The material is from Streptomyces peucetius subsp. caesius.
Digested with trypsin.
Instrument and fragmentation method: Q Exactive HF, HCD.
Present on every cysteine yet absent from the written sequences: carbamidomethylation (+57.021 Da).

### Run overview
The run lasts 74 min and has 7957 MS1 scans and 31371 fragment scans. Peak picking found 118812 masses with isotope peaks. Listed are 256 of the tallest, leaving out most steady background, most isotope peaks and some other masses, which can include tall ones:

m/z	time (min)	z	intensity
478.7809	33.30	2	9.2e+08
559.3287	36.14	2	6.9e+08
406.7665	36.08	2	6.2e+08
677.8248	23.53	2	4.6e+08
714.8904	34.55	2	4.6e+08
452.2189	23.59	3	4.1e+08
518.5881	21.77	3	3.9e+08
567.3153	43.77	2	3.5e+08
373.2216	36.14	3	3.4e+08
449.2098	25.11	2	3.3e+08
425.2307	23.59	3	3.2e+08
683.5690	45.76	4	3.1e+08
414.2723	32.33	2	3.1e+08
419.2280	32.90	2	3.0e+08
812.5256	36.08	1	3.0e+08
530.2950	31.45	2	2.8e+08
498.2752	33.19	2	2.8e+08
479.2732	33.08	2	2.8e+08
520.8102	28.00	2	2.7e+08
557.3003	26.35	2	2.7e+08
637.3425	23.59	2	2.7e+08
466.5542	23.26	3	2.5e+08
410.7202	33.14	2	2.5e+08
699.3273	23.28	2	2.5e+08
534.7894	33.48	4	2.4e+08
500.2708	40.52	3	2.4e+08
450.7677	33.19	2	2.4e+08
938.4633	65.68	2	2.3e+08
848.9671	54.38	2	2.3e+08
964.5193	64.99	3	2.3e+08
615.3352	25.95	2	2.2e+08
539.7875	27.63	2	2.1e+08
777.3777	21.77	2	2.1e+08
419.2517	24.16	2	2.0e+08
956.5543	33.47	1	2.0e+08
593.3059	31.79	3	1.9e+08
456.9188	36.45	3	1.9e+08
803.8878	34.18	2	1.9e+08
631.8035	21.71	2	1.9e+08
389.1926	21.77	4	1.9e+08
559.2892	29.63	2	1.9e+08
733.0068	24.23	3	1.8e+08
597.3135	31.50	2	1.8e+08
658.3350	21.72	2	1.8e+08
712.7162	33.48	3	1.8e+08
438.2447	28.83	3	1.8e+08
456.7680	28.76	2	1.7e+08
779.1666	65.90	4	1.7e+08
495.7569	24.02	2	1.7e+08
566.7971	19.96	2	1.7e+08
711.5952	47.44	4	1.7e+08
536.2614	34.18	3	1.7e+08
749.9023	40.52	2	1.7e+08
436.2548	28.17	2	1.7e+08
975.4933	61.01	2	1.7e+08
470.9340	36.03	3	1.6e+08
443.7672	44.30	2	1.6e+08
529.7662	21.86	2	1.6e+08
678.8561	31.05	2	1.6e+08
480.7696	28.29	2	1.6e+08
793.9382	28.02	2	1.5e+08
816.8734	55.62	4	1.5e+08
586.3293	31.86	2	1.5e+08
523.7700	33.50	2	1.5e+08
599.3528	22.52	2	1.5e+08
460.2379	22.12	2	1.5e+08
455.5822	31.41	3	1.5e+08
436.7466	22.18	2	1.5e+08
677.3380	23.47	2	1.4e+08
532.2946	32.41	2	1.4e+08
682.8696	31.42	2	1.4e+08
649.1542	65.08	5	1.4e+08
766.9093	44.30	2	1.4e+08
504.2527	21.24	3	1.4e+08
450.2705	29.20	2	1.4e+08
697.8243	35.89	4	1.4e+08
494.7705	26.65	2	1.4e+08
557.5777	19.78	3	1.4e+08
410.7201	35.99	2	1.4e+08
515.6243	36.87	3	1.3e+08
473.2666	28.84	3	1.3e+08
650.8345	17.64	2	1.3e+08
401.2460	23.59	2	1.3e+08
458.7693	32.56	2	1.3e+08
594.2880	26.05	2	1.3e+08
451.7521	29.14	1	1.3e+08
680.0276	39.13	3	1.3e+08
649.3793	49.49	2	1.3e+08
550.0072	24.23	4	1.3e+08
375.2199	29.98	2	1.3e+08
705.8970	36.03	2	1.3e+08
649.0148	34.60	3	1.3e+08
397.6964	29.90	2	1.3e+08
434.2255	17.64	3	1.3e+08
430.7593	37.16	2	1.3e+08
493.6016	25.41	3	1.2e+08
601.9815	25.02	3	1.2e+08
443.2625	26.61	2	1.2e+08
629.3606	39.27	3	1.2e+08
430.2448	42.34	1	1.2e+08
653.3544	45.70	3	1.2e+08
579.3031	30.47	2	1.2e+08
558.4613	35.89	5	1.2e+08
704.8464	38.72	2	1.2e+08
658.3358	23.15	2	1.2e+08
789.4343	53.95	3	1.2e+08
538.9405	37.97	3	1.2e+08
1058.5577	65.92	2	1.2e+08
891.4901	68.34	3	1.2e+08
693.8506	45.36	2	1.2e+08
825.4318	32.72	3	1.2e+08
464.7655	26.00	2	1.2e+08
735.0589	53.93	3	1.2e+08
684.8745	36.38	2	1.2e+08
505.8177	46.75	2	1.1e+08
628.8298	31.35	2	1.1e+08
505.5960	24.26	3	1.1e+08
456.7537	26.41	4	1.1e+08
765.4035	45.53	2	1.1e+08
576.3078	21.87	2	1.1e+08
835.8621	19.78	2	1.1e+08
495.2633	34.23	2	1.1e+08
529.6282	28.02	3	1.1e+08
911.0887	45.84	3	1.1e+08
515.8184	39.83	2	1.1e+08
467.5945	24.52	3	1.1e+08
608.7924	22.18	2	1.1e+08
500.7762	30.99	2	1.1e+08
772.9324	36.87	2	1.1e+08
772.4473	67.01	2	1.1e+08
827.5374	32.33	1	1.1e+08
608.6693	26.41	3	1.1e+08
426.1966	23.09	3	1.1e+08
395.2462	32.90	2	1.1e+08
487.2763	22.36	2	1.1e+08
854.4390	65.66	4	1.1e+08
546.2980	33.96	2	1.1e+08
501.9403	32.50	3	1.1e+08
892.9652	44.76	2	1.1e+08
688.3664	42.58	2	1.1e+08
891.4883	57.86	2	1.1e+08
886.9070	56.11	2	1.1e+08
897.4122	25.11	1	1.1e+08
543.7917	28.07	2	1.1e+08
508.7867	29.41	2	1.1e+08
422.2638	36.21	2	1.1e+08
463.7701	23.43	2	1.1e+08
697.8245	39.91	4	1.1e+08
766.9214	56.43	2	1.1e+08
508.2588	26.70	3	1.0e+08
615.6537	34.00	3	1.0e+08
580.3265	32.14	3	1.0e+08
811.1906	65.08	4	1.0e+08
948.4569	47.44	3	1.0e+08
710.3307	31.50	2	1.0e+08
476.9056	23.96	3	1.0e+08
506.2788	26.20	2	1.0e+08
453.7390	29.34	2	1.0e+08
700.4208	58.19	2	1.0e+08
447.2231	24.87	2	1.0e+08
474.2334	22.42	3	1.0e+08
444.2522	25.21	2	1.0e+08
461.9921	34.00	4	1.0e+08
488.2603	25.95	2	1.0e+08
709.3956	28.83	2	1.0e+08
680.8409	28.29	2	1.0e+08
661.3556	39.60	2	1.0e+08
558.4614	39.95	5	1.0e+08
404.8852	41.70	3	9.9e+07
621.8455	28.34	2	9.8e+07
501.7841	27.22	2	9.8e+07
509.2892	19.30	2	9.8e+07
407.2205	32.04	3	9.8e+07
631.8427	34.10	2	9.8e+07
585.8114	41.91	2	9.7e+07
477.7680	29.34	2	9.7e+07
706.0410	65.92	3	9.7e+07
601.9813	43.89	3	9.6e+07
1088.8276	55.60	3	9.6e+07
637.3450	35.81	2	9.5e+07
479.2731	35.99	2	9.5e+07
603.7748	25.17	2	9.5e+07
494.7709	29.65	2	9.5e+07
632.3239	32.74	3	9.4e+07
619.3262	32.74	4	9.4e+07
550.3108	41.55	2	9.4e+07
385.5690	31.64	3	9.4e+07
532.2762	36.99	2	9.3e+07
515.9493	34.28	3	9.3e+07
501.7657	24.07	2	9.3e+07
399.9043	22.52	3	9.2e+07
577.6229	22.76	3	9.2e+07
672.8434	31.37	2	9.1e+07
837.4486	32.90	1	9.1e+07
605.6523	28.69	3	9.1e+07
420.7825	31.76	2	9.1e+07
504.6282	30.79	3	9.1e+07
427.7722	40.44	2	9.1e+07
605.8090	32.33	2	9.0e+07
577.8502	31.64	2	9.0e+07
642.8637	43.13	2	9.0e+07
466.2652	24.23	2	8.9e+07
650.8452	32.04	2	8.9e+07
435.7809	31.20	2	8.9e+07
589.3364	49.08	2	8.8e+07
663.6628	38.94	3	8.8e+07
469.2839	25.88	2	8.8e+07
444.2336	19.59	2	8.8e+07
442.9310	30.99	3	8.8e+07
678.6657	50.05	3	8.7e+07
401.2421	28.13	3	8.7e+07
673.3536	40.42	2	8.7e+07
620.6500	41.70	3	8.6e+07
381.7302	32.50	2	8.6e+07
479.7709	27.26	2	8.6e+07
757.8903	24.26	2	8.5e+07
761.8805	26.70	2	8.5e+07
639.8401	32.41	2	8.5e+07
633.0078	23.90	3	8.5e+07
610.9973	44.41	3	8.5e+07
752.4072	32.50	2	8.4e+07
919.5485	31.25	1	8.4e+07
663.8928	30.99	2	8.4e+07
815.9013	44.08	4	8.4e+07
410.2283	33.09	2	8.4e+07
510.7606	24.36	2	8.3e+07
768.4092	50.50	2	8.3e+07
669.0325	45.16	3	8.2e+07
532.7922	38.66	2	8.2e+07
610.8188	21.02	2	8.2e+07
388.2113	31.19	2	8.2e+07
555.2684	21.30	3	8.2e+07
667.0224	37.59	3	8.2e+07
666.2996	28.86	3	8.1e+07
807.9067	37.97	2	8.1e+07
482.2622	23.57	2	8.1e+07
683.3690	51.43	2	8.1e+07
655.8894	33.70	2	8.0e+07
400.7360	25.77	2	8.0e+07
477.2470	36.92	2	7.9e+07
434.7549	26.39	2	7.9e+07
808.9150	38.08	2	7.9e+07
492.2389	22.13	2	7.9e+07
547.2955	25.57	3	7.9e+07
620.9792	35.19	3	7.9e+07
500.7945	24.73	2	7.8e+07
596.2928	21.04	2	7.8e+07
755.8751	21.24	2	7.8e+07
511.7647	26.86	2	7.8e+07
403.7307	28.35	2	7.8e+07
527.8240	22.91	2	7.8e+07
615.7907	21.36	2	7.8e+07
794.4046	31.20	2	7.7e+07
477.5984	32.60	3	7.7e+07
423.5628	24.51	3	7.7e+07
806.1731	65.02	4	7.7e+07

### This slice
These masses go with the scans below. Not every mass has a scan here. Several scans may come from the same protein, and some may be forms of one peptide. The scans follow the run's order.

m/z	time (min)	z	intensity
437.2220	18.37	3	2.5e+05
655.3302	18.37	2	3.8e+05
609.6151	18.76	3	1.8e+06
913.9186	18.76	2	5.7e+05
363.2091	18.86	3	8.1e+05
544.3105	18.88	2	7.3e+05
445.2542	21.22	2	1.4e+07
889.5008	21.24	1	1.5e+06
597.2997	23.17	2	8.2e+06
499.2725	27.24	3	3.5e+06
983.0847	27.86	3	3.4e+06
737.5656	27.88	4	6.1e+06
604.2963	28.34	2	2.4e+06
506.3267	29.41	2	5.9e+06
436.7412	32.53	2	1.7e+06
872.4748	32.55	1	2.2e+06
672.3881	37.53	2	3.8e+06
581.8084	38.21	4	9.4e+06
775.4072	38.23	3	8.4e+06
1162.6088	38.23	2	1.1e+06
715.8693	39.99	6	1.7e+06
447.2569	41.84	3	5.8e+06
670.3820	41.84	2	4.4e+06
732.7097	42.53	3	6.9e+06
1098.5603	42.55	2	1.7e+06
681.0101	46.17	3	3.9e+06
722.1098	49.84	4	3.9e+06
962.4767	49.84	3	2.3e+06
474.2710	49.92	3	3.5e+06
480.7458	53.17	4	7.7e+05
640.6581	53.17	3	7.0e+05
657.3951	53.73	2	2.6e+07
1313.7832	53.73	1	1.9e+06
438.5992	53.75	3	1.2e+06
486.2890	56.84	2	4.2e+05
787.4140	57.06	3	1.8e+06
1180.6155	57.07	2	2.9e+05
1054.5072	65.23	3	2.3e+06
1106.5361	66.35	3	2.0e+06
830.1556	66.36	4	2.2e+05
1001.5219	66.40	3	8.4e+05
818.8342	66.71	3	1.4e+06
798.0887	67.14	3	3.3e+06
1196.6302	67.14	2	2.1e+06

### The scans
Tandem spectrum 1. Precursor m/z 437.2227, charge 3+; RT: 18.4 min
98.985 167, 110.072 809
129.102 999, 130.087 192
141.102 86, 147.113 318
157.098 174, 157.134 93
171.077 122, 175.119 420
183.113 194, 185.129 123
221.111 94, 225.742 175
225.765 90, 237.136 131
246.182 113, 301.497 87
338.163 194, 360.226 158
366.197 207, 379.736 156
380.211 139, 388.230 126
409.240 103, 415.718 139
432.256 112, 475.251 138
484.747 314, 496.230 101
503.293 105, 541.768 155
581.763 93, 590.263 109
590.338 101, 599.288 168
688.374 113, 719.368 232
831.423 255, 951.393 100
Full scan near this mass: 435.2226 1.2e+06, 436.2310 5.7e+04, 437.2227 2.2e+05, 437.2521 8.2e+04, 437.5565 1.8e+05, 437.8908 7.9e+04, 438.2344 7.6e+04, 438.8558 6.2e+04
Top candidate: INGGHGEAVDNVK (0.99)
Interpreted peaks:
y1: 147.113
y2: 246.182
y3: 360.226
y4: 475.251
y8: 831.423
y9 2+: 484.747
y11 2+: 541.768
y1-H2O: 129.102
y1-NH3: 130.087
H immonium: 110.072

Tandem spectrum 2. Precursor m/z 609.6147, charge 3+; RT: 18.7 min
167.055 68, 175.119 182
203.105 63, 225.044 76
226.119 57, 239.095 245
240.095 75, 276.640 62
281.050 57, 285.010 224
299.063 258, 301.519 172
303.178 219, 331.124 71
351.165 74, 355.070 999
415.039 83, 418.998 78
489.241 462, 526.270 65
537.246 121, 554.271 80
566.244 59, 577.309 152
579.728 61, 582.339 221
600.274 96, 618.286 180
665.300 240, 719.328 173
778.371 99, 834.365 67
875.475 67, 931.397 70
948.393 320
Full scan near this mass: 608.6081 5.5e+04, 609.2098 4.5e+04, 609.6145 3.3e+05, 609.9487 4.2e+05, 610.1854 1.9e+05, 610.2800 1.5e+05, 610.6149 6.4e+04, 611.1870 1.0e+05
Top candidate: AQEHAQLTGGDTEGEQR (0.99)
Interpreted peaks:
y1: 175.119
y2: 303.178
y4: 489.241
y5: 618.286
y6: 719.328
y7: 834.365
y9: 948.393
b5: 537.246
b6: 665.300
b7: 778.371
y5-H2O: 600.274
y6-H2O 2+: 351.165
internal TGGD: 331.124

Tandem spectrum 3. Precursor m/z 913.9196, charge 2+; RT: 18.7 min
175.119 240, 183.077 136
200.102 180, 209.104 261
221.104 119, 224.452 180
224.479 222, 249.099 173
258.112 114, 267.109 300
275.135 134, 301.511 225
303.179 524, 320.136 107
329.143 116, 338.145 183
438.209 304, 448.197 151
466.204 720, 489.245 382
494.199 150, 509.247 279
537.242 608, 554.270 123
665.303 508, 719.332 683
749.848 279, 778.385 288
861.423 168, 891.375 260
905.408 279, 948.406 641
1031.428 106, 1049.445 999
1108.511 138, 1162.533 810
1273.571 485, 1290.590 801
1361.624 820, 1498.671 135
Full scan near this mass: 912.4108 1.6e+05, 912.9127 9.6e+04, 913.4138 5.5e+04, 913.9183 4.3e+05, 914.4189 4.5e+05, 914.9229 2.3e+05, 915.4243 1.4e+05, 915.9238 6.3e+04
The same neutral mass as scan 2, in a different charge state and at about the same time. The peaks in common include scan 2's b5, b6, b7, y1, y2, y4, y6 and y9.
Top candidate: AQEHAQLTGGDTEGEQR (0.99)
Interpreted peaks:
y1: 175.119
y2: 303.179
y4: 489.245
y6: 719.332
y8: 891.375
y9: 948.406
y10: 1049.445
y11: 1162.533
y12: 1290.590
y13: 1361.624
y14: 1498.671
y14 2+: 749.848
b2: 200.102
b3: 329.143
b4: 466.204
b5: 537.242
b6: 665.303
b7: 778.385
b11: 1108.511
y10-H2O: 1031.428
y12-NH3: 1273.571
b2-NH3: 183.077
b4-H2O: 448.197
b8-H2O: 861.423
a4: 438.209
a5: 509.247
parent-NH3 2+: 905.408
internal HA: 209.104
internal EH-H2O: 249.099
internal EH: 267.109
internal EHA-H2O: 320.136
internal EHA: 338.145

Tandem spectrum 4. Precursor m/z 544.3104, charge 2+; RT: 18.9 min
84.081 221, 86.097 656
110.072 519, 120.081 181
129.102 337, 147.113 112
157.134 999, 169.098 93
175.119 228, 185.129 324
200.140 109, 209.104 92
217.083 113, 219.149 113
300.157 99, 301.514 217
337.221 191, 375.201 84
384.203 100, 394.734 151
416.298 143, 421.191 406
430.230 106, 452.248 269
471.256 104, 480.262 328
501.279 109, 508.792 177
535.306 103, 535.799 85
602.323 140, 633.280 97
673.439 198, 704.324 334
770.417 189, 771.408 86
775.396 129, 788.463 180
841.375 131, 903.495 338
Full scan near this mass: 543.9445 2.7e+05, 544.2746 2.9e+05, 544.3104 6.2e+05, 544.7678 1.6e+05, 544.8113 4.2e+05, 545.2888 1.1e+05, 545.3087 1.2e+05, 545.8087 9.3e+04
Top candidate: ALDDKELRK (0.99)
Interpreted peaks:
y1: 147.113
y3: 416.298
y5: 673.439
y5 2+: 337.221
y6: 788.463
y6 2+: 394.734
y7: 903.495
y7 2+: 452.248
y8 2+: 508.792
b2: 185.129
b3: 300.157
b8 2+: 471.256
y1-H2O: 129.102
b7-H2O 2+: 384.203
a2: 157.134
parent-H2O 2+: 535.306
parent-NH3 2+: 535.799
K-NH3 immonium: 84.081
L/I immonium: 86.097

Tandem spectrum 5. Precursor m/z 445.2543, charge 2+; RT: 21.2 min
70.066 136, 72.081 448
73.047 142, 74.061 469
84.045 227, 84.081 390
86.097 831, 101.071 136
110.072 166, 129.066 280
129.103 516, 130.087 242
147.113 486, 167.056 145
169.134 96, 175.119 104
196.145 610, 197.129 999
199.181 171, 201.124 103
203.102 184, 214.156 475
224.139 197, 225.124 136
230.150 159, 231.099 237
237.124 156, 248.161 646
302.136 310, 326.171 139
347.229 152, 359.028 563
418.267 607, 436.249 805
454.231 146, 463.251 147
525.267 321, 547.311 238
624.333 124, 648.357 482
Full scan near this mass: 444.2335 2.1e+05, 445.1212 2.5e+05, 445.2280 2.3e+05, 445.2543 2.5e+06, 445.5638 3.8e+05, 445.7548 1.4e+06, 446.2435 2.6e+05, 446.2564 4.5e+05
Top candidate: QITEAVTK (0.99)
Interpreted peaks:
y1: 147.113
y2: 248.161
y3: 347.229
y4: 418.267
y5: 547.311
y6: 648.357
y1-H2O: 129.103
y1-NH3: 130.087
y2-H2O: 230.150
y4-NH3 2+: 201.124
b2-H2O: 224.139
b2-NH3: 225.124
b3-NH3: 326.171
b4-H2O: 454.231
b5-H2O: 525.267
b6-H2O: 624.333
a1: 101.071
a2: 214.156
parent-H2O 2+: 436.249
internal TE-CO: 203.102
internal TE: 231.099
internal TEA: 302.136
V immonium: 72.081
T immonium: 74.061
E-H2O immonium: 84.045
K-NH3 immonium: 84.081
L/I immonium: 86.097

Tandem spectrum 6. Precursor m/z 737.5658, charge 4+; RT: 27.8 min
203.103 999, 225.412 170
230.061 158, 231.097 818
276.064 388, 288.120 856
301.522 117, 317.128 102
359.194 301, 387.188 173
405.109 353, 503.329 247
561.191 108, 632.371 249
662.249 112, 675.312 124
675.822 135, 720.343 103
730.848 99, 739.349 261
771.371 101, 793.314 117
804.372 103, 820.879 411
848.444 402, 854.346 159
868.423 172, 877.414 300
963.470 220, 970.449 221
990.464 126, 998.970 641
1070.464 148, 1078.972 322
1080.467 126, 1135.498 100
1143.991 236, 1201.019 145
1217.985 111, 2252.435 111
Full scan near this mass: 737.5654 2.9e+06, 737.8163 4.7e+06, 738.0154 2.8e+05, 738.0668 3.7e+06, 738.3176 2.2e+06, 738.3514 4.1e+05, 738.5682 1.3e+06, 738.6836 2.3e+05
Top candidate: TEGVCDECGGELYQRDDDSEETVRK (0.99)
Interpreted peaks:
y4: 503.329
y5: 632.371
y7: 848.444
y8: 963.470
y11 2+: 675.312
y12 2+: 739.349
y13 2+: 820.879
y14 2+: 877.414
y16 2+: 970.449
y17 2+: 998.970
y18 2+: 1078.972
y20 2+: 1201.019
y21 3+: 854.346
b2: 231.097
b3: 288.120
b4: 387.188
b6: 662.249
y12-NH3 2+: 730.848
y14-H2O 2+: 868.423
y17-NH3 2+: 990.464
y18-NH3 2+: 1070.464
a2: 203.103
a4: 359.194
internal CD: 276.064
internal GVC: 317.128
internal CDE: 405.109

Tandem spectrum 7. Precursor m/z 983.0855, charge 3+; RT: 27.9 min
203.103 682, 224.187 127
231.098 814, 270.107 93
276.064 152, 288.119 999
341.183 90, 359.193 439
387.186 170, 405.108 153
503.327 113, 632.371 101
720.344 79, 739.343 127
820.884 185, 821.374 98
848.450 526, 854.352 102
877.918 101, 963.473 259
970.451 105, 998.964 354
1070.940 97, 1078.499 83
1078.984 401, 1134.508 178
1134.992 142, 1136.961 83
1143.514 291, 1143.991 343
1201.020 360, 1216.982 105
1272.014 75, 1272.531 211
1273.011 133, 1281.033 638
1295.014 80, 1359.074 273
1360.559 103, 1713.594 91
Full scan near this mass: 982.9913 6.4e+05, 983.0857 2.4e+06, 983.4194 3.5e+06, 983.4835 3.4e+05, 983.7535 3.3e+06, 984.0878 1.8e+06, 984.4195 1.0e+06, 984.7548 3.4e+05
Same neutral mass as scan 6, in a different charge state and at about the same time. Recurring here: scan 6's y7, y8, y12 2+, y13 2+, y16 2+, y17 2+, y18 2+ and y20 2+.
Top candidate: TEGVCDECGGELYQRDDDSEETVRK (0.99)
Interpreted peaks:
y4: 503.327
y5: 632.371
y7: 848.450
y8: 963.473
y9: 1078.499
y12 2+: 739.343
y13 2+: 820.884
y16 2+: 970.451
y17 2+: 998.964
y18 2+: 1078.984
y19 2+: 1143.514
y20 2+: 1201.020
y21 2+: 1281.033
y23 2+: 1359.074
b2: 231.098
b3: 288.119
b4: 387.186
y19-H2O 2+: 1134.508
y19-NH3 2+: 1134.992
y21-H2O 2+: 1272.014
y21-NH3 2+: 1272.531
b3-H2O: 270.107
a2: 203.103
a4: 359.193
internal CD: 276.064
internal CDE: 405.108

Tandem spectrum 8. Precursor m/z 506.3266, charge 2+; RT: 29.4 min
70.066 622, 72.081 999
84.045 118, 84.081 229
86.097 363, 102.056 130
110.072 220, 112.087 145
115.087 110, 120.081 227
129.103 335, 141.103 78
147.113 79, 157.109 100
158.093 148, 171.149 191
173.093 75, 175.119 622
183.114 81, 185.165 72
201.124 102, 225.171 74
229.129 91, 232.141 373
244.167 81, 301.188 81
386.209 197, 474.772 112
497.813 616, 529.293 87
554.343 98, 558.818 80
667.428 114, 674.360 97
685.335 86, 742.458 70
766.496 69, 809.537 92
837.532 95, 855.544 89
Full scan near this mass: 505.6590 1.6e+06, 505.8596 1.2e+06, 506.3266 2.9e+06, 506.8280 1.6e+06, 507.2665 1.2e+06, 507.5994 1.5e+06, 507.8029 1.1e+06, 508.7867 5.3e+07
Top candidate: RLQGVLVAR (0.99)
Interpreted peaks:
y1: 175.119
y7: 742.458
y8: 855.544
b5: 554.343
b6: 667.428
b7: 766.496
b8: 837.532
y1-H2O: 157.109
y1-NH3: 158.093
y2-NH3: 229.129
a8: 809.537
parent-NH3 2+: 497.813
V immonium: 72.081
Q-NH3 immonium: 84.045
L/I immonium: 86.097
R-NH3 immonium: 112.087

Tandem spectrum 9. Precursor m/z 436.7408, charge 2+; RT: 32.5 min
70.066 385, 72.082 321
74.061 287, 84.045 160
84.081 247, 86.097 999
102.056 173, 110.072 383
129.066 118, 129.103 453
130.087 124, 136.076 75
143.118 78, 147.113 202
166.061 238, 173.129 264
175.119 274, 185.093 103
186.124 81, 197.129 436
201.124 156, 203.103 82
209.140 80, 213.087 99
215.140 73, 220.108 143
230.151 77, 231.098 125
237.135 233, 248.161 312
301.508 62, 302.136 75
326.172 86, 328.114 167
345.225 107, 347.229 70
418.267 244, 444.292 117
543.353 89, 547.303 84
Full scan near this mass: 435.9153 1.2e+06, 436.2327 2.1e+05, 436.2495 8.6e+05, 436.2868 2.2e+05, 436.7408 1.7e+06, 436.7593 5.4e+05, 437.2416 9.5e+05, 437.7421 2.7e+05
Compared with scan 5, the neutral mass is about 17.03 Da lighter. Recurring here: scan 5's y1, y2, y3 and y4.
Top candidate: (pyro)-QITEAVTK (0.99)
Interpreted peaks:
y1: 147.113
y2: 248.161
y3: 347.229
y4: 418.267
b3: 326.172
y1-H2O: 129.103
y1-NH3: 130.087
y2-H2O: 230.151
y4-NH3 2+: 201.124
a1: 84.045
a2: 197.129
internal TE-CO: 203.103
internal TE-H2O: 213.087
internal IT: 215.140
internal TE: 231.098
internal TEA: 302.136
V immonium: 72.082
T immonium: 74.061
K-NH3 immonium: 84.081
L/I immonium: 86.097
E immonium: 102.056

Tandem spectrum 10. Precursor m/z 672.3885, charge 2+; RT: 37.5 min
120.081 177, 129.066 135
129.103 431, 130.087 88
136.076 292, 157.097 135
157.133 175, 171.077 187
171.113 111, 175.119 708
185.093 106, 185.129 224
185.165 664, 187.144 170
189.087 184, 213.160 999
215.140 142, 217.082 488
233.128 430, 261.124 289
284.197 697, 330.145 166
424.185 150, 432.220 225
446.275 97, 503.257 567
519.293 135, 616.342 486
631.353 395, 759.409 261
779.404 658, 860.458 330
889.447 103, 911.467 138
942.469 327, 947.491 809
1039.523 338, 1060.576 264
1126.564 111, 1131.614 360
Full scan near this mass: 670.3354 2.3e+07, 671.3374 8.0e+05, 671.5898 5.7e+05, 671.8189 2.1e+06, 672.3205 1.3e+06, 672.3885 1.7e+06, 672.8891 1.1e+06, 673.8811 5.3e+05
Top candidate: VLALSTQGQASLR (0.99)
Interpreted peaks:
y1: 175.119
y4: 446.275
y6: 631.353
y7: 759.409
y8: 860.458
y9: 947.491
y10: 1060.576
y11: 1131.614
b2: 213.160
b3: 284.197
a2: 185.165
internal LA-CO: 157.133
internal ST-H2O: 171.077
internal LA: 185.129
internal ST: 189.087
Likely interfering peptide: TDSPYYLAAADR (2+, m/z 671.82): b2 217.082, y4 432.220, y5 503.257, y6 616.342, y7 779.404, y8 942.469, y9 1039.523

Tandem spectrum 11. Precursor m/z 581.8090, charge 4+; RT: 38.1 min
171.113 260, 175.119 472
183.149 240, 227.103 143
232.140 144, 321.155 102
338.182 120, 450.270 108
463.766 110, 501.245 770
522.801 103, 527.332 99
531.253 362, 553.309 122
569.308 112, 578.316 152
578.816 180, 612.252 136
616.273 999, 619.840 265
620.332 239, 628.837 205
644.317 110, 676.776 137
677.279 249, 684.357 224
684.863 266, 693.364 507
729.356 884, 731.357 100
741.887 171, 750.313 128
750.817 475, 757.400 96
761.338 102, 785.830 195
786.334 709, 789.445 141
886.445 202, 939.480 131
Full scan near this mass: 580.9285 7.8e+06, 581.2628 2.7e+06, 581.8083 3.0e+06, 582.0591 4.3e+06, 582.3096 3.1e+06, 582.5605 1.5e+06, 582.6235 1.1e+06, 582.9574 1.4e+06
Top candidate: KRLEVYHTQTEPIIDYYR (0.99)
Interpreted peaks:
y1: 175.119
y2: 338.182
y3: 501.245
y4: 616.273
y5: 729.356
b4: 527.332
b7 2+: 463.766
b9 2+: 578.316
b10 2+: 628.837
b11 2+: 693.364
b12 2+: 741.887
y2-NH3: 321.155
b9-H2O 2+: 569.308
b10-H2O 2+: 619.840
b10-NH3 2+: 620.332
b11-H2O 2+: 684.357
internal EP: 227.103
b9 2+ iso1: 578.816
b11-H2O 2+ iso1: 684.863
Likely interfering peptide: VRDCLLEVTEPSDGR (3+, m/z 582.62): y2 232.140, y5 531.253, b5 644.317, b6 757.400, y7 761.338, b7 886.445

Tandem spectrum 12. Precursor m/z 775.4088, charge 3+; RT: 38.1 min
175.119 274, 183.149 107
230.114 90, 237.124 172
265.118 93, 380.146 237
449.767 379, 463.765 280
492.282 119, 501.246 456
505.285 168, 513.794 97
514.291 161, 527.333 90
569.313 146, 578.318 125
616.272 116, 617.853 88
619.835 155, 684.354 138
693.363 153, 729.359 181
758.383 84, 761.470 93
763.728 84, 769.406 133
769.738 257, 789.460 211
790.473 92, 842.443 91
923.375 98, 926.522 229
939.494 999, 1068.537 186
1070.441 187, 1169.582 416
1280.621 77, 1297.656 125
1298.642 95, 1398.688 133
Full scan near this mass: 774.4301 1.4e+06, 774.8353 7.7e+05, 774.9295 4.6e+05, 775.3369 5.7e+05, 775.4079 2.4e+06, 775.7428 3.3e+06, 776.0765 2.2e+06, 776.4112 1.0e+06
Same neutral mass as scan 11, at another charge and at about the same time. Recurring here: that scan's b4, b7 2+, b9 2+, b11 2+, y1, y3, y4 and y5.
Top candidate: KRLEVYHTQTEPIIDYYR (0.99)
Interpreted peaks:
y1: 175.119
y3: 501.246
y4: 616.272
y5: 729.359
y6: 842.443
y7: 939.494
y8: 1068.537
y9: 1169.582
y10: 1297.656
y11: 1398.688
b4: 527.333
b6: 789.460
b7: 926.522
b7 2+: 463.765
b8 2+: 514.291
b9 2+: 578.318
b11 2+: 693.363
y10-NH3: 1280.621
b8-H2O 2+: 505.285
b9-H2O 2+: 569.313
b10-H2O 2+: 619.835
b11-H2O 2+: 684.354
a6: 761.470
parent-H2O 3+: 769.406
parent-NH3 3+: 769.738
internal TQ: 230.114

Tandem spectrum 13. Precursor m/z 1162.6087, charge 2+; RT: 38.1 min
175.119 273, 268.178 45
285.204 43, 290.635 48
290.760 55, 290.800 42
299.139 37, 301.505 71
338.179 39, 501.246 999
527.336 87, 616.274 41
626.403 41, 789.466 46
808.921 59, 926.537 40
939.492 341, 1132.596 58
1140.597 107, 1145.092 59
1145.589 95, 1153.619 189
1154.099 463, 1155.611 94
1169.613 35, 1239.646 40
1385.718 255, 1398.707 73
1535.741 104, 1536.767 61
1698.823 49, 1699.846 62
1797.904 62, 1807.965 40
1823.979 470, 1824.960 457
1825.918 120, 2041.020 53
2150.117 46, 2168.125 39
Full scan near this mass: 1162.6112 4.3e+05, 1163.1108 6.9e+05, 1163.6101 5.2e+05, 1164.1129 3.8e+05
The same neutral mass as scan 12, in a different charge state and at about the same time. Recurring here: that scan's b4, b6, b7, y1, y3, y4, y7 and y11.
Top candidate: KRLEVYHTQTEPIIDYYR (0.99)
Interpreted peaks:
y1: 175.119
y2: 338.179
y3: 501.246
y4: 616.274
y7: 939.492
y11: 1398.707
y12: 1535.741
y13: 1698.823
y14: 1797.904
b2: 285.204
b4: 527.336
b5: 626.403
b6: 789.466
b7: 926.537
b9: 1155.611
b11: 1385.718
b15: 1823.979
b17: 2150.117
b2-NH3: 268.178
b10-NH3: 1239.646
parent-H2O 2+: 1153.619
parent-NH3 2+: 1154.099

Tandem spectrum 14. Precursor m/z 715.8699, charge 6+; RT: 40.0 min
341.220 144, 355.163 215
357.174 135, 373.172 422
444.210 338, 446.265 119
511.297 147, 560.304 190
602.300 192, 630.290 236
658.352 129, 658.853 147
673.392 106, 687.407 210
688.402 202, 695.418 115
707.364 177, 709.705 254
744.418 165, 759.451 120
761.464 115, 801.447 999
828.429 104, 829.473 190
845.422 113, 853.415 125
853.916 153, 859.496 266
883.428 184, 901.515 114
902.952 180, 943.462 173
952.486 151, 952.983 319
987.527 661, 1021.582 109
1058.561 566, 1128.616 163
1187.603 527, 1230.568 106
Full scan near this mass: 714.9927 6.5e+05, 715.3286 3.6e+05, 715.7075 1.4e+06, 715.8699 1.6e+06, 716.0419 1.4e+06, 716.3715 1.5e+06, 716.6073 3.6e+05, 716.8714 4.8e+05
Top candidate: not identified

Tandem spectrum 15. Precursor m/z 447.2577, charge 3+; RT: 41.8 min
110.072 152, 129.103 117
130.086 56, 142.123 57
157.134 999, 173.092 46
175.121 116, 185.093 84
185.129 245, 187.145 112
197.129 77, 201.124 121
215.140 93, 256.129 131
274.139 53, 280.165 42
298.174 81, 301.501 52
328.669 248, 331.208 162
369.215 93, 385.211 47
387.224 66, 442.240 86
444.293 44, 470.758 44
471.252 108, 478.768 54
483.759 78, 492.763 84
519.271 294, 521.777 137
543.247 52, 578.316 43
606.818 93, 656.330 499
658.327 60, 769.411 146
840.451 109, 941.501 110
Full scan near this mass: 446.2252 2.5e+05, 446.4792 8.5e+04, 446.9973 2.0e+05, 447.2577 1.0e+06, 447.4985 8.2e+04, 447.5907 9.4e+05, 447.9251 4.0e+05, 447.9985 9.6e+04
Top candidate: AILTTAIHACRL (0.99)
Interpreted peaks:
y4: 519.271
y5: 656.330
y5 2+: 328.669
y6: 769.411
y6 2+: 385.211
y7: 840.451
y8: 941.501
y8 2+: 471.252
y9 2+: 521.777
y10 2+: 578.316
b2: 185.129
a2: 157.134
internal TA: 173.092
internal LT-CO: 187.145
internal LT-H2O: 197.129
internal LT: 215.140
internal TTA-H2O: 256.129
internal TTA: 274.139
internal LTTA: 387.224
H immonium: 110.072

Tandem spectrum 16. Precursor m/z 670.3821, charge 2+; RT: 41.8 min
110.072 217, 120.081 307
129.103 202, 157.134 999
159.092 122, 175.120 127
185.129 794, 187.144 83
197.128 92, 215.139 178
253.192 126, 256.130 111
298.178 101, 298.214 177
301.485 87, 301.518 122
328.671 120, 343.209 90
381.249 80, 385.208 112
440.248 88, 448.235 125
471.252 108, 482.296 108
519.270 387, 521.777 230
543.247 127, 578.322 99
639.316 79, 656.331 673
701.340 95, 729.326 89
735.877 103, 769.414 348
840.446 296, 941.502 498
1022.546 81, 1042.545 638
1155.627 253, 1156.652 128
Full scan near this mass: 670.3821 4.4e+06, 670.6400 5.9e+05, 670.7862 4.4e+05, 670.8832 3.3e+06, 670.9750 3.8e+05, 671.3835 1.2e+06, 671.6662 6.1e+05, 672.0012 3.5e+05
The same neutral mass as scan 15, in a different charge state and at about the same time. Shared peaks include scan 15's y5, y6, y6 2+, y7, y8, y8 2+, y9 2+ and y10 2+.
Top candidate: AILTTAIHACRL (0.99)
Interpreted peaks:
y3: 448.235
y4: 519.270
y5: 656.331
y6: 769.414
y6 2+: 385.208
y7: 840.446
y8: 941.502
y8 2+: 471.252
y9: 1042.545
y9 2+: 521.777
y10: 1155.627
y10 2+: 578.322
b2: 185.129
b3: 298.214
b4-H2O: 381.249
b5-H2O: 482.296
a2: 157.134
internal LT-CO: 187.144
internal LT-H2O: 197.128
internal LT: 215.139
H immonium: 110.072

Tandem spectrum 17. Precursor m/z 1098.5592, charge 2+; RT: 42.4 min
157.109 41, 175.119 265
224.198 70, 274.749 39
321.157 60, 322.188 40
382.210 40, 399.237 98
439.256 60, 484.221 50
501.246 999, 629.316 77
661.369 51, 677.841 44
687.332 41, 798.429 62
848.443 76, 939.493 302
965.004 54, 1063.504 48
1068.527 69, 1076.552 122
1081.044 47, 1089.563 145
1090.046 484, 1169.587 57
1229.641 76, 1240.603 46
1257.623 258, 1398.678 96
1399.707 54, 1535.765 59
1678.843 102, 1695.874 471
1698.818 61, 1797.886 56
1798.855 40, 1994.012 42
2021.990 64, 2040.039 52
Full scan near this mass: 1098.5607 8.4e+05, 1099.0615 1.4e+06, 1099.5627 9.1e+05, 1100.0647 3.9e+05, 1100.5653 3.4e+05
Compared with scan 13, this peptide measures about 128.10 Da lighter. Recurring here: that scan's y1, y3, y7, y11, y12, y13 and y14. Shifted by that mass: that scan's b4 to 399.237 (b3 here), b6 to 661.369 (b5 here), b7 to 798.429 (b6 here), b11 to 1257.623 (b10 here), b15 to 1695.874 (b14 here).
Top candidate: RLEVYHTQTEPIIDYYR (0.99)
Interpreted peaks:
y1: 175.119
y3: 501.246
y7: 939.493
y8: 1068.527
y9: 1169.587
y11: 1398.678
y12: 1535.765
y13: 1698.818
y14: 1797.886
b3: 399.237
b5: 661.369
b6: 798.429
b10: 1257.623
b10 2+: 629.316
b11 2+: 677.841
b14: 1695.874
b14 2+: 848.443
b16: 2021.990
y1-H2O: 157.109
y2-NH3: 321.157
y3-NH3: 484.221
b3-NH3: 382.210
b10-NH3: 1240.603
b14-NH3: 1678.843
a16: 1994.012
parent-H2O 2+: 1089.563
parent-NH3 2+: 1090.046
internal PIID: 439.256

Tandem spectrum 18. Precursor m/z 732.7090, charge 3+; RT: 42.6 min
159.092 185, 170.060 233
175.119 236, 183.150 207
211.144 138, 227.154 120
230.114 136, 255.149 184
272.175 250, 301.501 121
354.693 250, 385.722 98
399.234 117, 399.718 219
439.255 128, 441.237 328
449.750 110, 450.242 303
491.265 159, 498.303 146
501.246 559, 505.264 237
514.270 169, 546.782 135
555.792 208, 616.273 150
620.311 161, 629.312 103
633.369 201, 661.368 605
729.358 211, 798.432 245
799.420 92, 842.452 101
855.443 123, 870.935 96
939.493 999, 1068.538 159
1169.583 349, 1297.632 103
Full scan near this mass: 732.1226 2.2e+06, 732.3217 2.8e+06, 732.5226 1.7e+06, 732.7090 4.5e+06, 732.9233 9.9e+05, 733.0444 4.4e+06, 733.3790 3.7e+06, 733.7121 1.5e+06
The same neutral mass as scan 17, at another charge and at about the same time. Shared peaks include that scan's b5, b6, b10 2+, y1, y3, y7, y8 and y9.
Top candidate: RLEVYHTQTEPIIDYYR (0.99)
Interpreted peaks:
y1: 175.119
y3: 501.246
y4: 616.273
y5: 729.358
y6: 842.452
y7: 939.493
y8: 1068.538
y9: 1169.583
y10: 1297.632
b3: 399.234
b4: 498.303
b5: 661.368
b6: 798.432
b6 2+: 399.718
b7 2+: 450.242
b8 2+: 514.270
b10 2+: 629.312
b7-H2O 2+: 441.237
b8-H2O 2+: 505.264
b9-H2O 2+: 555.792
b10-H2O 2+: 620.311
a5: 633.369
internal PI-CO: 183.150
internal PI: 211.144
internal TQ: 230.114
internal PIID: 439.255

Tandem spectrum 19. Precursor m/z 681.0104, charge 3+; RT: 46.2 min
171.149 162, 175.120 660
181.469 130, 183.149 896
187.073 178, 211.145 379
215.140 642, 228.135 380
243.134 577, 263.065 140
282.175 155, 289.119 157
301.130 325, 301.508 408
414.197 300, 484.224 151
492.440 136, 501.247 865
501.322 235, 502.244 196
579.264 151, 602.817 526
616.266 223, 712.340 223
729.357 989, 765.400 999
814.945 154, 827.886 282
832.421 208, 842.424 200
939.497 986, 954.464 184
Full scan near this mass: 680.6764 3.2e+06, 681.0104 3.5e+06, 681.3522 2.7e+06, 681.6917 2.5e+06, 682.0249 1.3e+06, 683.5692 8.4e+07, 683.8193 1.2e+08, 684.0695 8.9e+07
Top candidate: LEVYHTQTEPIIDYYR via the M+1 peak (0.90)
Interpreted peaks:
y1: 175.120
y3: 501.247
y4: 616.266
y5: 729.357
y7: 939.497
b2: 243.134
y3-NH3: 484.224
y5-NH3: 712.340
b8-H2O: 954.464
a2: 215.140
internal PI-CO: 183.149
internal PI: 211.145
internal YH: 301.130

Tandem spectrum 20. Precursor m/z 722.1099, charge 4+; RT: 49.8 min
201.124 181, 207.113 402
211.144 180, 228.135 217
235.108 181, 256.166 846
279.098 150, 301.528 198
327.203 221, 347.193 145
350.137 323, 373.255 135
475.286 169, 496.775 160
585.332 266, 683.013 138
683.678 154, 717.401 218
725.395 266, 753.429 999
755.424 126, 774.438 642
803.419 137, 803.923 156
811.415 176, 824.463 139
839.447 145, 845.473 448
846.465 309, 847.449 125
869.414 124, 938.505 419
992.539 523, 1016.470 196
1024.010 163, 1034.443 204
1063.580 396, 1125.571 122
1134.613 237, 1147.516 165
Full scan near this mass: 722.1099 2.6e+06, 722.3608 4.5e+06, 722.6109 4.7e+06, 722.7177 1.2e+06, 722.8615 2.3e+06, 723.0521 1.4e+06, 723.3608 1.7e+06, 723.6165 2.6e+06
Top candidate: AAIAYDIGGRGDQSFNDAAFAGLEKAEK (0.90)
Interpreted peaks:
y3: 347.193
y4: 475.286
y7: 774.438
y8: 845.473
y9: 992.539
y9 2+: 496.775
y10: 1063.580
y11: 1134.613
b3: 256.166
b4: 327.203
internal IGG: 228.135
internal AYD: 350.137

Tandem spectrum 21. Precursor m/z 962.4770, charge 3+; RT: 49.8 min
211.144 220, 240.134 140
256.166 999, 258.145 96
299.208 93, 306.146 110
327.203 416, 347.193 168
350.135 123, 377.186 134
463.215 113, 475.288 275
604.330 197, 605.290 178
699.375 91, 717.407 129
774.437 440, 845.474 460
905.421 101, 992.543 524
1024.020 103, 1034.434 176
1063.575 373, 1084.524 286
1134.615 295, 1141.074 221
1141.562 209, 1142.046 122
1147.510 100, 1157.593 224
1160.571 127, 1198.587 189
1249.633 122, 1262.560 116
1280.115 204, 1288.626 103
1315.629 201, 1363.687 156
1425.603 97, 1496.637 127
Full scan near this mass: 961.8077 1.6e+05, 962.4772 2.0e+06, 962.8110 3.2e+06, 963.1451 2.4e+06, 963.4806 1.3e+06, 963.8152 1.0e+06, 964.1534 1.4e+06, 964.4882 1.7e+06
Same neutral mass as scan 20, in a different charge state and at about the same time. Recurring here: scan 20's b4, y3, y4, y7, y8, y9, y10 and y11.
Top candidate: AAIAYDIGGRGDQSFNDAAFAGLEKAEK (0.99)
Interpreted peaks:
y3: 347.193
y4: 475.288
y5: 604.330
y7: 774.437
y8: 845.474
y9: 992.543
y10: 1063.575
y11: 1134.615
y12: 1249.633
y13: 1363.687
y21 2+: 1084.524
y22 2+: 1141.074
y23 2+: 1198.587
y24 2+: 1280.115
y25 2+: 1315.629
b3: 256.166
b4: 327.203
b6: 605.290
b12: 1160.571
b13: 1288.626
y2-H2O: 258.145
a4: 299.208
internal AYD: 350.135

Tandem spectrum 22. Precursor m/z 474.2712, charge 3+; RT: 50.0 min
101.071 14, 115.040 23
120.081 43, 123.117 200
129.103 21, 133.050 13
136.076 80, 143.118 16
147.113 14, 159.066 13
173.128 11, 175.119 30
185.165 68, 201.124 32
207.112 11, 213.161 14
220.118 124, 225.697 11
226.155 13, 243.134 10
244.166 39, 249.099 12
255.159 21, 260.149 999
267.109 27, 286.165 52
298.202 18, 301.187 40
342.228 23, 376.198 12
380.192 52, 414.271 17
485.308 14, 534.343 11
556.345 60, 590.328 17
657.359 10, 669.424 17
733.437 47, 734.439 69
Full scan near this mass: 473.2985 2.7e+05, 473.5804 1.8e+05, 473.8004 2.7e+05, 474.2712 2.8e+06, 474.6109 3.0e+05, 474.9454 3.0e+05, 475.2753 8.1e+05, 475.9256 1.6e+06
Top candidate: unknown

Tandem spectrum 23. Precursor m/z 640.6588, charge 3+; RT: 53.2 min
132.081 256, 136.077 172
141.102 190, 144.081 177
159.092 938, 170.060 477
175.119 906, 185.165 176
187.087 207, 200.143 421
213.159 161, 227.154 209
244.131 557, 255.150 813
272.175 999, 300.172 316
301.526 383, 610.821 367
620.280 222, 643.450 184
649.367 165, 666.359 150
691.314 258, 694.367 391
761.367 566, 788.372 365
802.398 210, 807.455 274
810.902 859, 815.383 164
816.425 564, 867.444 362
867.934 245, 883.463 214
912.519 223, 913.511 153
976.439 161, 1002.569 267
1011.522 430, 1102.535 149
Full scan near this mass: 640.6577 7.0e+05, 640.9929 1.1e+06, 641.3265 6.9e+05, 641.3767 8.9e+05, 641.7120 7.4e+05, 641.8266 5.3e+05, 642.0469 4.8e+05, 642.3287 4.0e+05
Top candidate: WLVGEDTFRPPYFHR (0.90)
Interpreted peaks:
y1: 175.119
y6: 816.425
y9 2+: 610.821
y12 2+: 761.367
y13 2+: 810.902
y14 2+: 867.444
b2: 300.172
a2: 272.175
internal LV-CO: 185.165
internal LV: 213.159
Y immonium: 136.077
W immonium: 159.092

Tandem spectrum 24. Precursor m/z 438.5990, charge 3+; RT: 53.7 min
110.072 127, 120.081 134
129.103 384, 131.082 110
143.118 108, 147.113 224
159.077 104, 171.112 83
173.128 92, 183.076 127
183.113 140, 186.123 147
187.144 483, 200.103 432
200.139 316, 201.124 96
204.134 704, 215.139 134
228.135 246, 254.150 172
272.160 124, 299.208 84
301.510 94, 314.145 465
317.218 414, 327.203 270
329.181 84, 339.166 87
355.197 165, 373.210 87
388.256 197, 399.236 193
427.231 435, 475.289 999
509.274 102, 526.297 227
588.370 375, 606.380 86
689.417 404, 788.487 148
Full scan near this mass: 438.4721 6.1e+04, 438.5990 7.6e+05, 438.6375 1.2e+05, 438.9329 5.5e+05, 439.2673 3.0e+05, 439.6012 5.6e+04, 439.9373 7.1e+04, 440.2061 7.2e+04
Top candidate: AQNLVVTISALGK (0.99)
Interpreted peaks:
y1: 147.113
y2: 204.134
y3: 317.218
y4: 388.256
y5: 475.289
y6: 588.370
y7: 689.417
y8: 788.487
b2: 200.103
b3: 314.145
b4: 427.231
b5: 526.297
y1-H2O: 129.103
y2-H2O: 186.123
y3-H2O: 299.208
b2-NH3: 183.076
b5-NH3: 509.274
a4: 399.236
internal SA-CO: 131.082
internal LG-CO: 143.118
internal SA: 159.077
internal LG: 171.112
internal VT-CO: 173.128
internal VT-H2O: 183.113
internal TI-CO: 187.144
internal NL-CO: 200.139
internal VT: 201.124
internal TI: 215.139
internal NL: 228.135
internal ISA-H2O: 254.150
internal ISA: 272.160
internal NLV: 327.203
internal SALG: 329.181
internal TISA: 373.210

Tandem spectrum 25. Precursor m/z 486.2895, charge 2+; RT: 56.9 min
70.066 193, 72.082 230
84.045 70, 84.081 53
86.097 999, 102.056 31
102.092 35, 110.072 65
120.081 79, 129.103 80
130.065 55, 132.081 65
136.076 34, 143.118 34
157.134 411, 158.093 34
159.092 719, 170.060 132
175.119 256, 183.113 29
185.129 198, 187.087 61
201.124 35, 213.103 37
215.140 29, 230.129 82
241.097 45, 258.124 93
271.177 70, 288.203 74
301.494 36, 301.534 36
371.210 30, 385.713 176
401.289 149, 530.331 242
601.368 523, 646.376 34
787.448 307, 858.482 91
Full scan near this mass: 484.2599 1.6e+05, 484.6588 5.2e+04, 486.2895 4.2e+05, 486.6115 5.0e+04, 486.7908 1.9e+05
Top candidate: LAWAEILR (0.99)
Interpreted peaks:
y1: 175.119
y2: 288.203
y3: 401.289
y4: 530.331
y5: 601.368
y6: 787.448
y7: 858.482
b2: 185.129
b3: 371.210
y1-NH3: 158.093
y2-NH3: 271.177
y6-NH3 2+: 385.713
a2: 157.134
internal AW-CO: 230.129
internal AW: 258.124
E-H2O immonium: 84.045
L/I immonium: 86.097
E immonium: 102.056
W immonium: 159.092

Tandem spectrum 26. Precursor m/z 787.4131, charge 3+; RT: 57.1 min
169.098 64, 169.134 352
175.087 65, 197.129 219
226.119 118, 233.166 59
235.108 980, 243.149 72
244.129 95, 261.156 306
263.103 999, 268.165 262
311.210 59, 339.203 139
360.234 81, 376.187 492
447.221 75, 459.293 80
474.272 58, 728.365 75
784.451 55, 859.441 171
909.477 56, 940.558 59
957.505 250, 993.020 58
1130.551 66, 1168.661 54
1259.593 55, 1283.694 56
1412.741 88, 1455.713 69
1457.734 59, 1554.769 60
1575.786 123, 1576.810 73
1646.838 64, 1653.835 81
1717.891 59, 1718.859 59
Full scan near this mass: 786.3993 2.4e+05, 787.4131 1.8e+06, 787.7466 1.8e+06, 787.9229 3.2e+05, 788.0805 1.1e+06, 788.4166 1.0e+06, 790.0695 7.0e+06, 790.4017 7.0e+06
Top candidate: DFLAPVAAYEDVERPVEVVNK (0.99)
Interpreted peaks:
y2: 261.156
y4: 459.293
y7: 784.451
y8: 940.558
y10: 1168.661
y11: 1283.694
y12: 1412.741
y14: 1646.838
y15: 1717.891
y15 2+: 859.441
y17 2+: 957.505
y18 2+: 993.020
b2: 263.103
b3: 376.187
b4: 447.221
y2-NH3: 244.129
a2: 235.108
internal AP: 169.098
internal PV-CO: 169.134
internal PV: 197.129
internal APV: 268.165
internal APVA: 339.203

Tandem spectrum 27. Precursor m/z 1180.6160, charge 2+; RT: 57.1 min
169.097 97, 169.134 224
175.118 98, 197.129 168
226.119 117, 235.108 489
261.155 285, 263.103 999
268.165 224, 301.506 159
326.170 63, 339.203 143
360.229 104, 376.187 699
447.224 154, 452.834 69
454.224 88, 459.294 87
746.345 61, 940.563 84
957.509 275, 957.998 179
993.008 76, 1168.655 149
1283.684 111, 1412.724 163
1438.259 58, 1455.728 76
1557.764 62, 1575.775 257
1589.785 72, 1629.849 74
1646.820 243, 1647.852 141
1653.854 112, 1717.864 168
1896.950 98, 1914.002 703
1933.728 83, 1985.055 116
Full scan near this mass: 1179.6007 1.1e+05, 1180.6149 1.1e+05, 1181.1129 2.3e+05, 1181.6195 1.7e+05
The same neutral mass as scan 26, at another charge and at about the same time. Recurring here: that scan's y8, y10, y11, y12, y14, y15, y17 2+ and y18 2+.
Top candidate: DFLAPVAAYEDVERPVEVVNK (0.99)
Interpreted peaks:
y2: 261.155
y3: 360.229
y4: 459.294
y8: 940.563
y10: 1168.655
y11: 1283.684
y12: 1412.724
y13: 1575.775
y14: 1646.820
y15: 1717.864
y17: 1914.002
y17 2+: 957.509
y18: 1985.055
y18 2+: 993.008
b2: 263.103
b3: 376.187
b4: 447.224
y13-H2O: 1557.764
y17-NH3: 1896.950
a2: 235.108
internal AP: 169.097
internal PV-CO: 169.134
internal PV: 197.129
internal APV: 268.165
internal PVE: 326.170
internal APVA: 339.203

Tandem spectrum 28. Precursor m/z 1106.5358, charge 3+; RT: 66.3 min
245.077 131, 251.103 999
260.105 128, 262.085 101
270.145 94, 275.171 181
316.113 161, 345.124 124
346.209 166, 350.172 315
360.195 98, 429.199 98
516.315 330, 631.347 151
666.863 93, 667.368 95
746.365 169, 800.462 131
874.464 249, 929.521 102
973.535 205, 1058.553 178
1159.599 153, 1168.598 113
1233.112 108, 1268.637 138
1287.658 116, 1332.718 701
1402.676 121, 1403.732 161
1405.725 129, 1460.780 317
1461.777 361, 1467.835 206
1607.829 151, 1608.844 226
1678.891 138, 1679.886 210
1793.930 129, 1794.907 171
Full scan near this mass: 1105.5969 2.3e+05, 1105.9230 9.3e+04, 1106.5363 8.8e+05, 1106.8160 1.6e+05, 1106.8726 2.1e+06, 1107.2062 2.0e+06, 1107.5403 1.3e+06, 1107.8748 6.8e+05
Top candidate: SYVCTTAAEIDEALDAFGAPYVVKDDGLAAGK (0.90)
Interpreted peaks:
y3: 275.171
y4: 346.209
y6: 516.315
y7: 631.347
y8: 746.365
y9: 874.464
y10: 973.535
y13: 1332.718
y13 2+: 666.863
y15: 1460.780
y16: 1607.829
y17: 1678.891
y18: 1793.930
b2: 251.103
b3: 350.172
internal DE: 245.077
internal VC: 260.105
internal CT: 262.085
internal DEA: 316.113
internal PYV: 360.195
internal AEID: 429.199
y13 2+ iso1: 667.368
y15 iso1: 1461.777
y16 iso1: 1608.844
y17 iso1: 1679.886

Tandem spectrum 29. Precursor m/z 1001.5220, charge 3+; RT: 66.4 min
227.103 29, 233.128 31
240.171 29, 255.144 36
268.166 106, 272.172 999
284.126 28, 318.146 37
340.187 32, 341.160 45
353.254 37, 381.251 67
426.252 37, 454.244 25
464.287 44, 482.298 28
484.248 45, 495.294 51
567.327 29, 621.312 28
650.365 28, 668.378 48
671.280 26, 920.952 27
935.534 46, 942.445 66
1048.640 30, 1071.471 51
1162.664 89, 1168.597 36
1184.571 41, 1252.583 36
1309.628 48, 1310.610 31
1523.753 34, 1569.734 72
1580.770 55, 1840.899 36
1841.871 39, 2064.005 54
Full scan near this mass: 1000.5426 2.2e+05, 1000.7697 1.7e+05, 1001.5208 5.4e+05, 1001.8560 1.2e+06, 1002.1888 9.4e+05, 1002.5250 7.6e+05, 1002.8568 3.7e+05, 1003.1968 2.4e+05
Top candidate: WPGILTPGLLNPYGPELLEGTYHPDPR (0.99)
Interpreted peaks:
y2: 272.172
y4: 484.248
y5: 621.312
y8: 942.445
y10: 1184.571
y13: 1523.753
y14: 1580.770
y16: 1840.899
y16 2+: 920.952
b3: 341.160
b4: 454.244
b5: 567.327
b6: 668.378
b9: 935.534
b11: 1162.664
y2-NH3: 255.144
b6-H2O: 650.365
a4: 426.252
internal PE: 227.103
internal PGI: 268.166
internal GPE: 284.126
internal PYG: 318.146
internal PEL: 340.187
internal PGIL: 381.251
internal PGILT: 482.298
internal PGLLN: 495.294

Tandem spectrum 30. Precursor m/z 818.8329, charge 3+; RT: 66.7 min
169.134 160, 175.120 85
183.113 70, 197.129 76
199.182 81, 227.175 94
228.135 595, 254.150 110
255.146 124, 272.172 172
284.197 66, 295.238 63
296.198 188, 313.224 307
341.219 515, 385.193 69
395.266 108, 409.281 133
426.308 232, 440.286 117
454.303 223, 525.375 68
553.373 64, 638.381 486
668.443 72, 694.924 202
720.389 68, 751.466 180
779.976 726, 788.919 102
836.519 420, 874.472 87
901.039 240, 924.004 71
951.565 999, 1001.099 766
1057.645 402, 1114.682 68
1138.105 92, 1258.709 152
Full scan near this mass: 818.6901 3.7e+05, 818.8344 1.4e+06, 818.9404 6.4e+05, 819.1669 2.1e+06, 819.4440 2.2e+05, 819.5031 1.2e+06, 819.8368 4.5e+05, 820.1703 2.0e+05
Top candidate: GGLLLVTELGLLPARPGEVALIPR (0.99)
Interpreted peaks:
y1: 175.120
y2: 272.172
y6: 668.443
y9: 951.565
y12 2+: 638.381
y13 2+: 694.924
y14 2+: 751.466
y15 2+: 779.976
y16 2+: 836.519
y17 2+: 901.039
y19 2+: 1001.099
y20 2+: 1057.645
b3: 228.135
b4: 341.219
b5: 454.303
b6: 553.373
y2-NH3: 255.146
a4: 313.224
a5: 426.308
a6: 525.375
internal LL-CO: 199.182
internal LL: 227.175
internal GLL: 284.197
internal LLPA: 395.266

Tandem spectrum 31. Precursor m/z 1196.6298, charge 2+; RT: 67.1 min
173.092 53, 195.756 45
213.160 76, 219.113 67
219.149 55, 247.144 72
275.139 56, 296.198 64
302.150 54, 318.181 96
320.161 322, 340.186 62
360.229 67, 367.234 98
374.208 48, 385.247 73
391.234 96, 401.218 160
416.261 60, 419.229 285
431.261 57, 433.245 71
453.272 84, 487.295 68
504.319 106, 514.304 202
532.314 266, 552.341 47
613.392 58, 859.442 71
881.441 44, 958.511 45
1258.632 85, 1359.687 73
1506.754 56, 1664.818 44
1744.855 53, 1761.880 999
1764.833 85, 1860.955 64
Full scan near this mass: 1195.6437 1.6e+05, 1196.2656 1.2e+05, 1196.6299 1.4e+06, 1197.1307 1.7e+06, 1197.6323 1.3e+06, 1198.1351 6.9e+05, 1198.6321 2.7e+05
Top candidate: TAFVLVPGTFTGGWVWQEVAAR (0.99)
Interpreted peaks:
y4: 416.261
y7: 859.442
y8: 958.511
y11: 1258.632
y12: 1359.687
y13: 1506.754
y15: 1664.818
y16: 1761.880
y16 2+: 881.441
y17: 1860.955
b2: 173.092
b3: 320.161
b4: 419.229
b5: 532.314
y16-NH3: 1744.855
b3-H2O: 302.150
b4-H2O: 401.218
b5-H2O: 514.304
a4: 391.234
a5: 504.319
internal VL: 213.160
internal AF: 219.113
internal FV-CO: 219.149
internal FV: 247.144
internal AFV: 318.181
internal FVL: 360.229
internal LVPG: 367.234

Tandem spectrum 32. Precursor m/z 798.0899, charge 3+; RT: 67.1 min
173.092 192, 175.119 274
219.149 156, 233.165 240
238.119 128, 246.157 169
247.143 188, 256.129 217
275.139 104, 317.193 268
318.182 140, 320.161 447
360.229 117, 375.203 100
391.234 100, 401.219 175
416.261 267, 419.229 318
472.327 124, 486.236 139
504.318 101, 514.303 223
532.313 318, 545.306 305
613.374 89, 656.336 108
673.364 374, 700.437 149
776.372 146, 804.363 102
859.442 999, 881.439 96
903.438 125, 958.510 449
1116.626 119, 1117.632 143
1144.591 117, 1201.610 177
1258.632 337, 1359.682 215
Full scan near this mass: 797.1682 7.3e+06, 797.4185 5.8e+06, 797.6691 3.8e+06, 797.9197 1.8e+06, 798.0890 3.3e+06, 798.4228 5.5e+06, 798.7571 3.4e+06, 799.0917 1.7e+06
Same neutral mass as scan 31, in a different charge state and at about the same time. Shared peaks include scan 31's b4, b5, y4, y7, y8, y11, y12 and y16 2+.
Top candidate: TAFVLVPGTFTGGWVWQEVAAR (0.99)
Interpreted peaks:
y1: 175.119
y2: 246.157
y3: 317.193
y4: 416.261
y5: 545.306
y6: 673.364
y7: 859.442
y8: 958.510
y9: 1144.591
y10: 1201.610
y11: 1258.632
y12: 1359.682
y16 2+: 881.439
b2: 173.092
b3: 320.161
b4: 419.229
b5: 532.313
y6-NH3: 656.336
b4-H2O: 401.219
b5-H2O: 514.303
b6-H2O: 613.374
a4: 391.234
a5: 504.318
internal FV-CO: 219.149
internal PGT-H2O: 238.119
internal FV: 247.143
internal PGT: 256.129
internal AFV: 318.182
internal FVL: 360.229

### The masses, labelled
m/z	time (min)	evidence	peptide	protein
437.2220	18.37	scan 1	INGGHGEAVDNVK	-
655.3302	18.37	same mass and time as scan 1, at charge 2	INGGHGEAVDNVK	-
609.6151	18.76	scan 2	AQEHAQLTGGDTEGEQR	-
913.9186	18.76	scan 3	AQEHAQLTGGDTEGEQR	-
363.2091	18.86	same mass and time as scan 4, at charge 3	ALDDKELRK	-
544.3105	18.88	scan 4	ALDDKELRK	-
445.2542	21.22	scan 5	QITEAVTK	-
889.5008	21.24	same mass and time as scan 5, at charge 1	QITEAVTK	-
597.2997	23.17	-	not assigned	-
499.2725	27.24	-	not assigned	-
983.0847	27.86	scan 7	TEGVCDECGGELYQRDDDSEETVRK	adk
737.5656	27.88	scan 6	TEGVCDECGGELYQRDDDSEETVRK	adk
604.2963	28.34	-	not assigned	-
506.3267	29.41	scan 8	RLQGVLVAR	hisG
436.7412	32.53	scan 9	(pyro)-QITEAVTK	-
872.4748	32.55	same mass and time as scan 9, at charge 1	(pyro)-QITEAVTK	-
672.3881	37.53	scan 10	VLALSTQGQASLR	-
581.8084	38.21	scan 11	KRLEVYHTQTEPIIDYYR	adk
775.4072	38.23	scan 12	KRLEVYHTQTEPIIDYYR	adk
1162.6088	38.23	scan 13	KRLEVYHTQTEPIIDYYR	adk
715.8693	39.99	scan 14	not assigned	-
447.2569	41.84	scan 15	AILTTAIHACRL	hisG
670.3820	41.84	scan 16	AILTTAIHACRL	hisG
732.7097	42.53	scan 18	RLEVYHTQTEPIIDYYR	adk
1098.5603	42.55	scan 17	RLEVYHTQTEPIIDYYR	adk
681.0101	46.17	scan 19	LEVYHTQTEPIIDYYR via the M+1 peak	adk
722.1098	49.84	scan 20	AAIAYDIGGRGDQSFNDAAFAGLEKAEK	-
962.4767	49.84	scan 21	AAIAYDIGGRGDQSFNDAAFAGLEKAEK	-
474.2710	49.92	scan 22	not assigned	-
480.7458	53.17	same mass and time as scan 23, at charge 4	WLVGEDTFRPPYFHR	hmgA
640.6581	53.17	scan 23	WLVGEDTFRPPYFHR	hmgA
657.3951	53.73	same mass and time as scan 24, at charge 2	AQNLVVTISALGK	adk
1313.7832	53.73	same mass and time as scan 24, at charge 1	AQNLVVTISALGK	adk
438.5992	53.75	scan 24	AQNLVVTISALGK	adk
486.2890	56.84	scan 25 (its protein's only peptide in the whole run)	LAWAEILR	PH domain-containing protein (A0ABY6I2J3) (rests on one peptide)
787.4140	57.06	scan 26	DFLAPVAAYEDVERPVEVVNK	hmgA
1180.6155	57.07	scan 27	DFLAPVAAYEDVERPVEVVNK	hmgA
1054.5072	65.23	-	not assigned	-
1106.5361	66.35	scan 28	SYVCTTAAEIDEALDAFGAPYVVKDDGLAAGK	-
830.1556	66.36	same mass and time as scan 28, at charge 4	SYVCTTAAEIDEALDAFGAPYVVKDDGLAAGK	-
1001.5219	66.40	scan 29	WPGILTPGLLNPYGPELLEGTYHPDPR	-
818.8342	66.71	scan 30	GGLLLVTELGLLPARPGEVALIPR	hmgA
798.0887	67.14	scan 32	TAFVLVPGTFTGGWVWQEVAAR	-
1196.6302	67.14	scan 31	TAFVLVPGTFTGGWVWQEVAAR	-

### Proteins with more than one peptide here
- Scans 6, 7, 11, 12, 13, 17, 18, 19 and 24: 5 peptides of Adenylate kinase (adk, A0ABY6IA72). These scans cover residues 147-201 of its 221 residues.
- Scans 8, 15 and 16: 2 peptides of ATP phosphoribosyltransferase (hisG, A0ABY6I4W2). These scans cover residues 200-208 and 271-282 of its 282 residues.
- Scans 23, 26, 27 and 30: 3 peptides of Homogentisate 1,2-dioxygenase (hmgA, A0ABY6I5Z8). These scans cover residues 170-193, 236-256 and 330-344 of its 442 residues.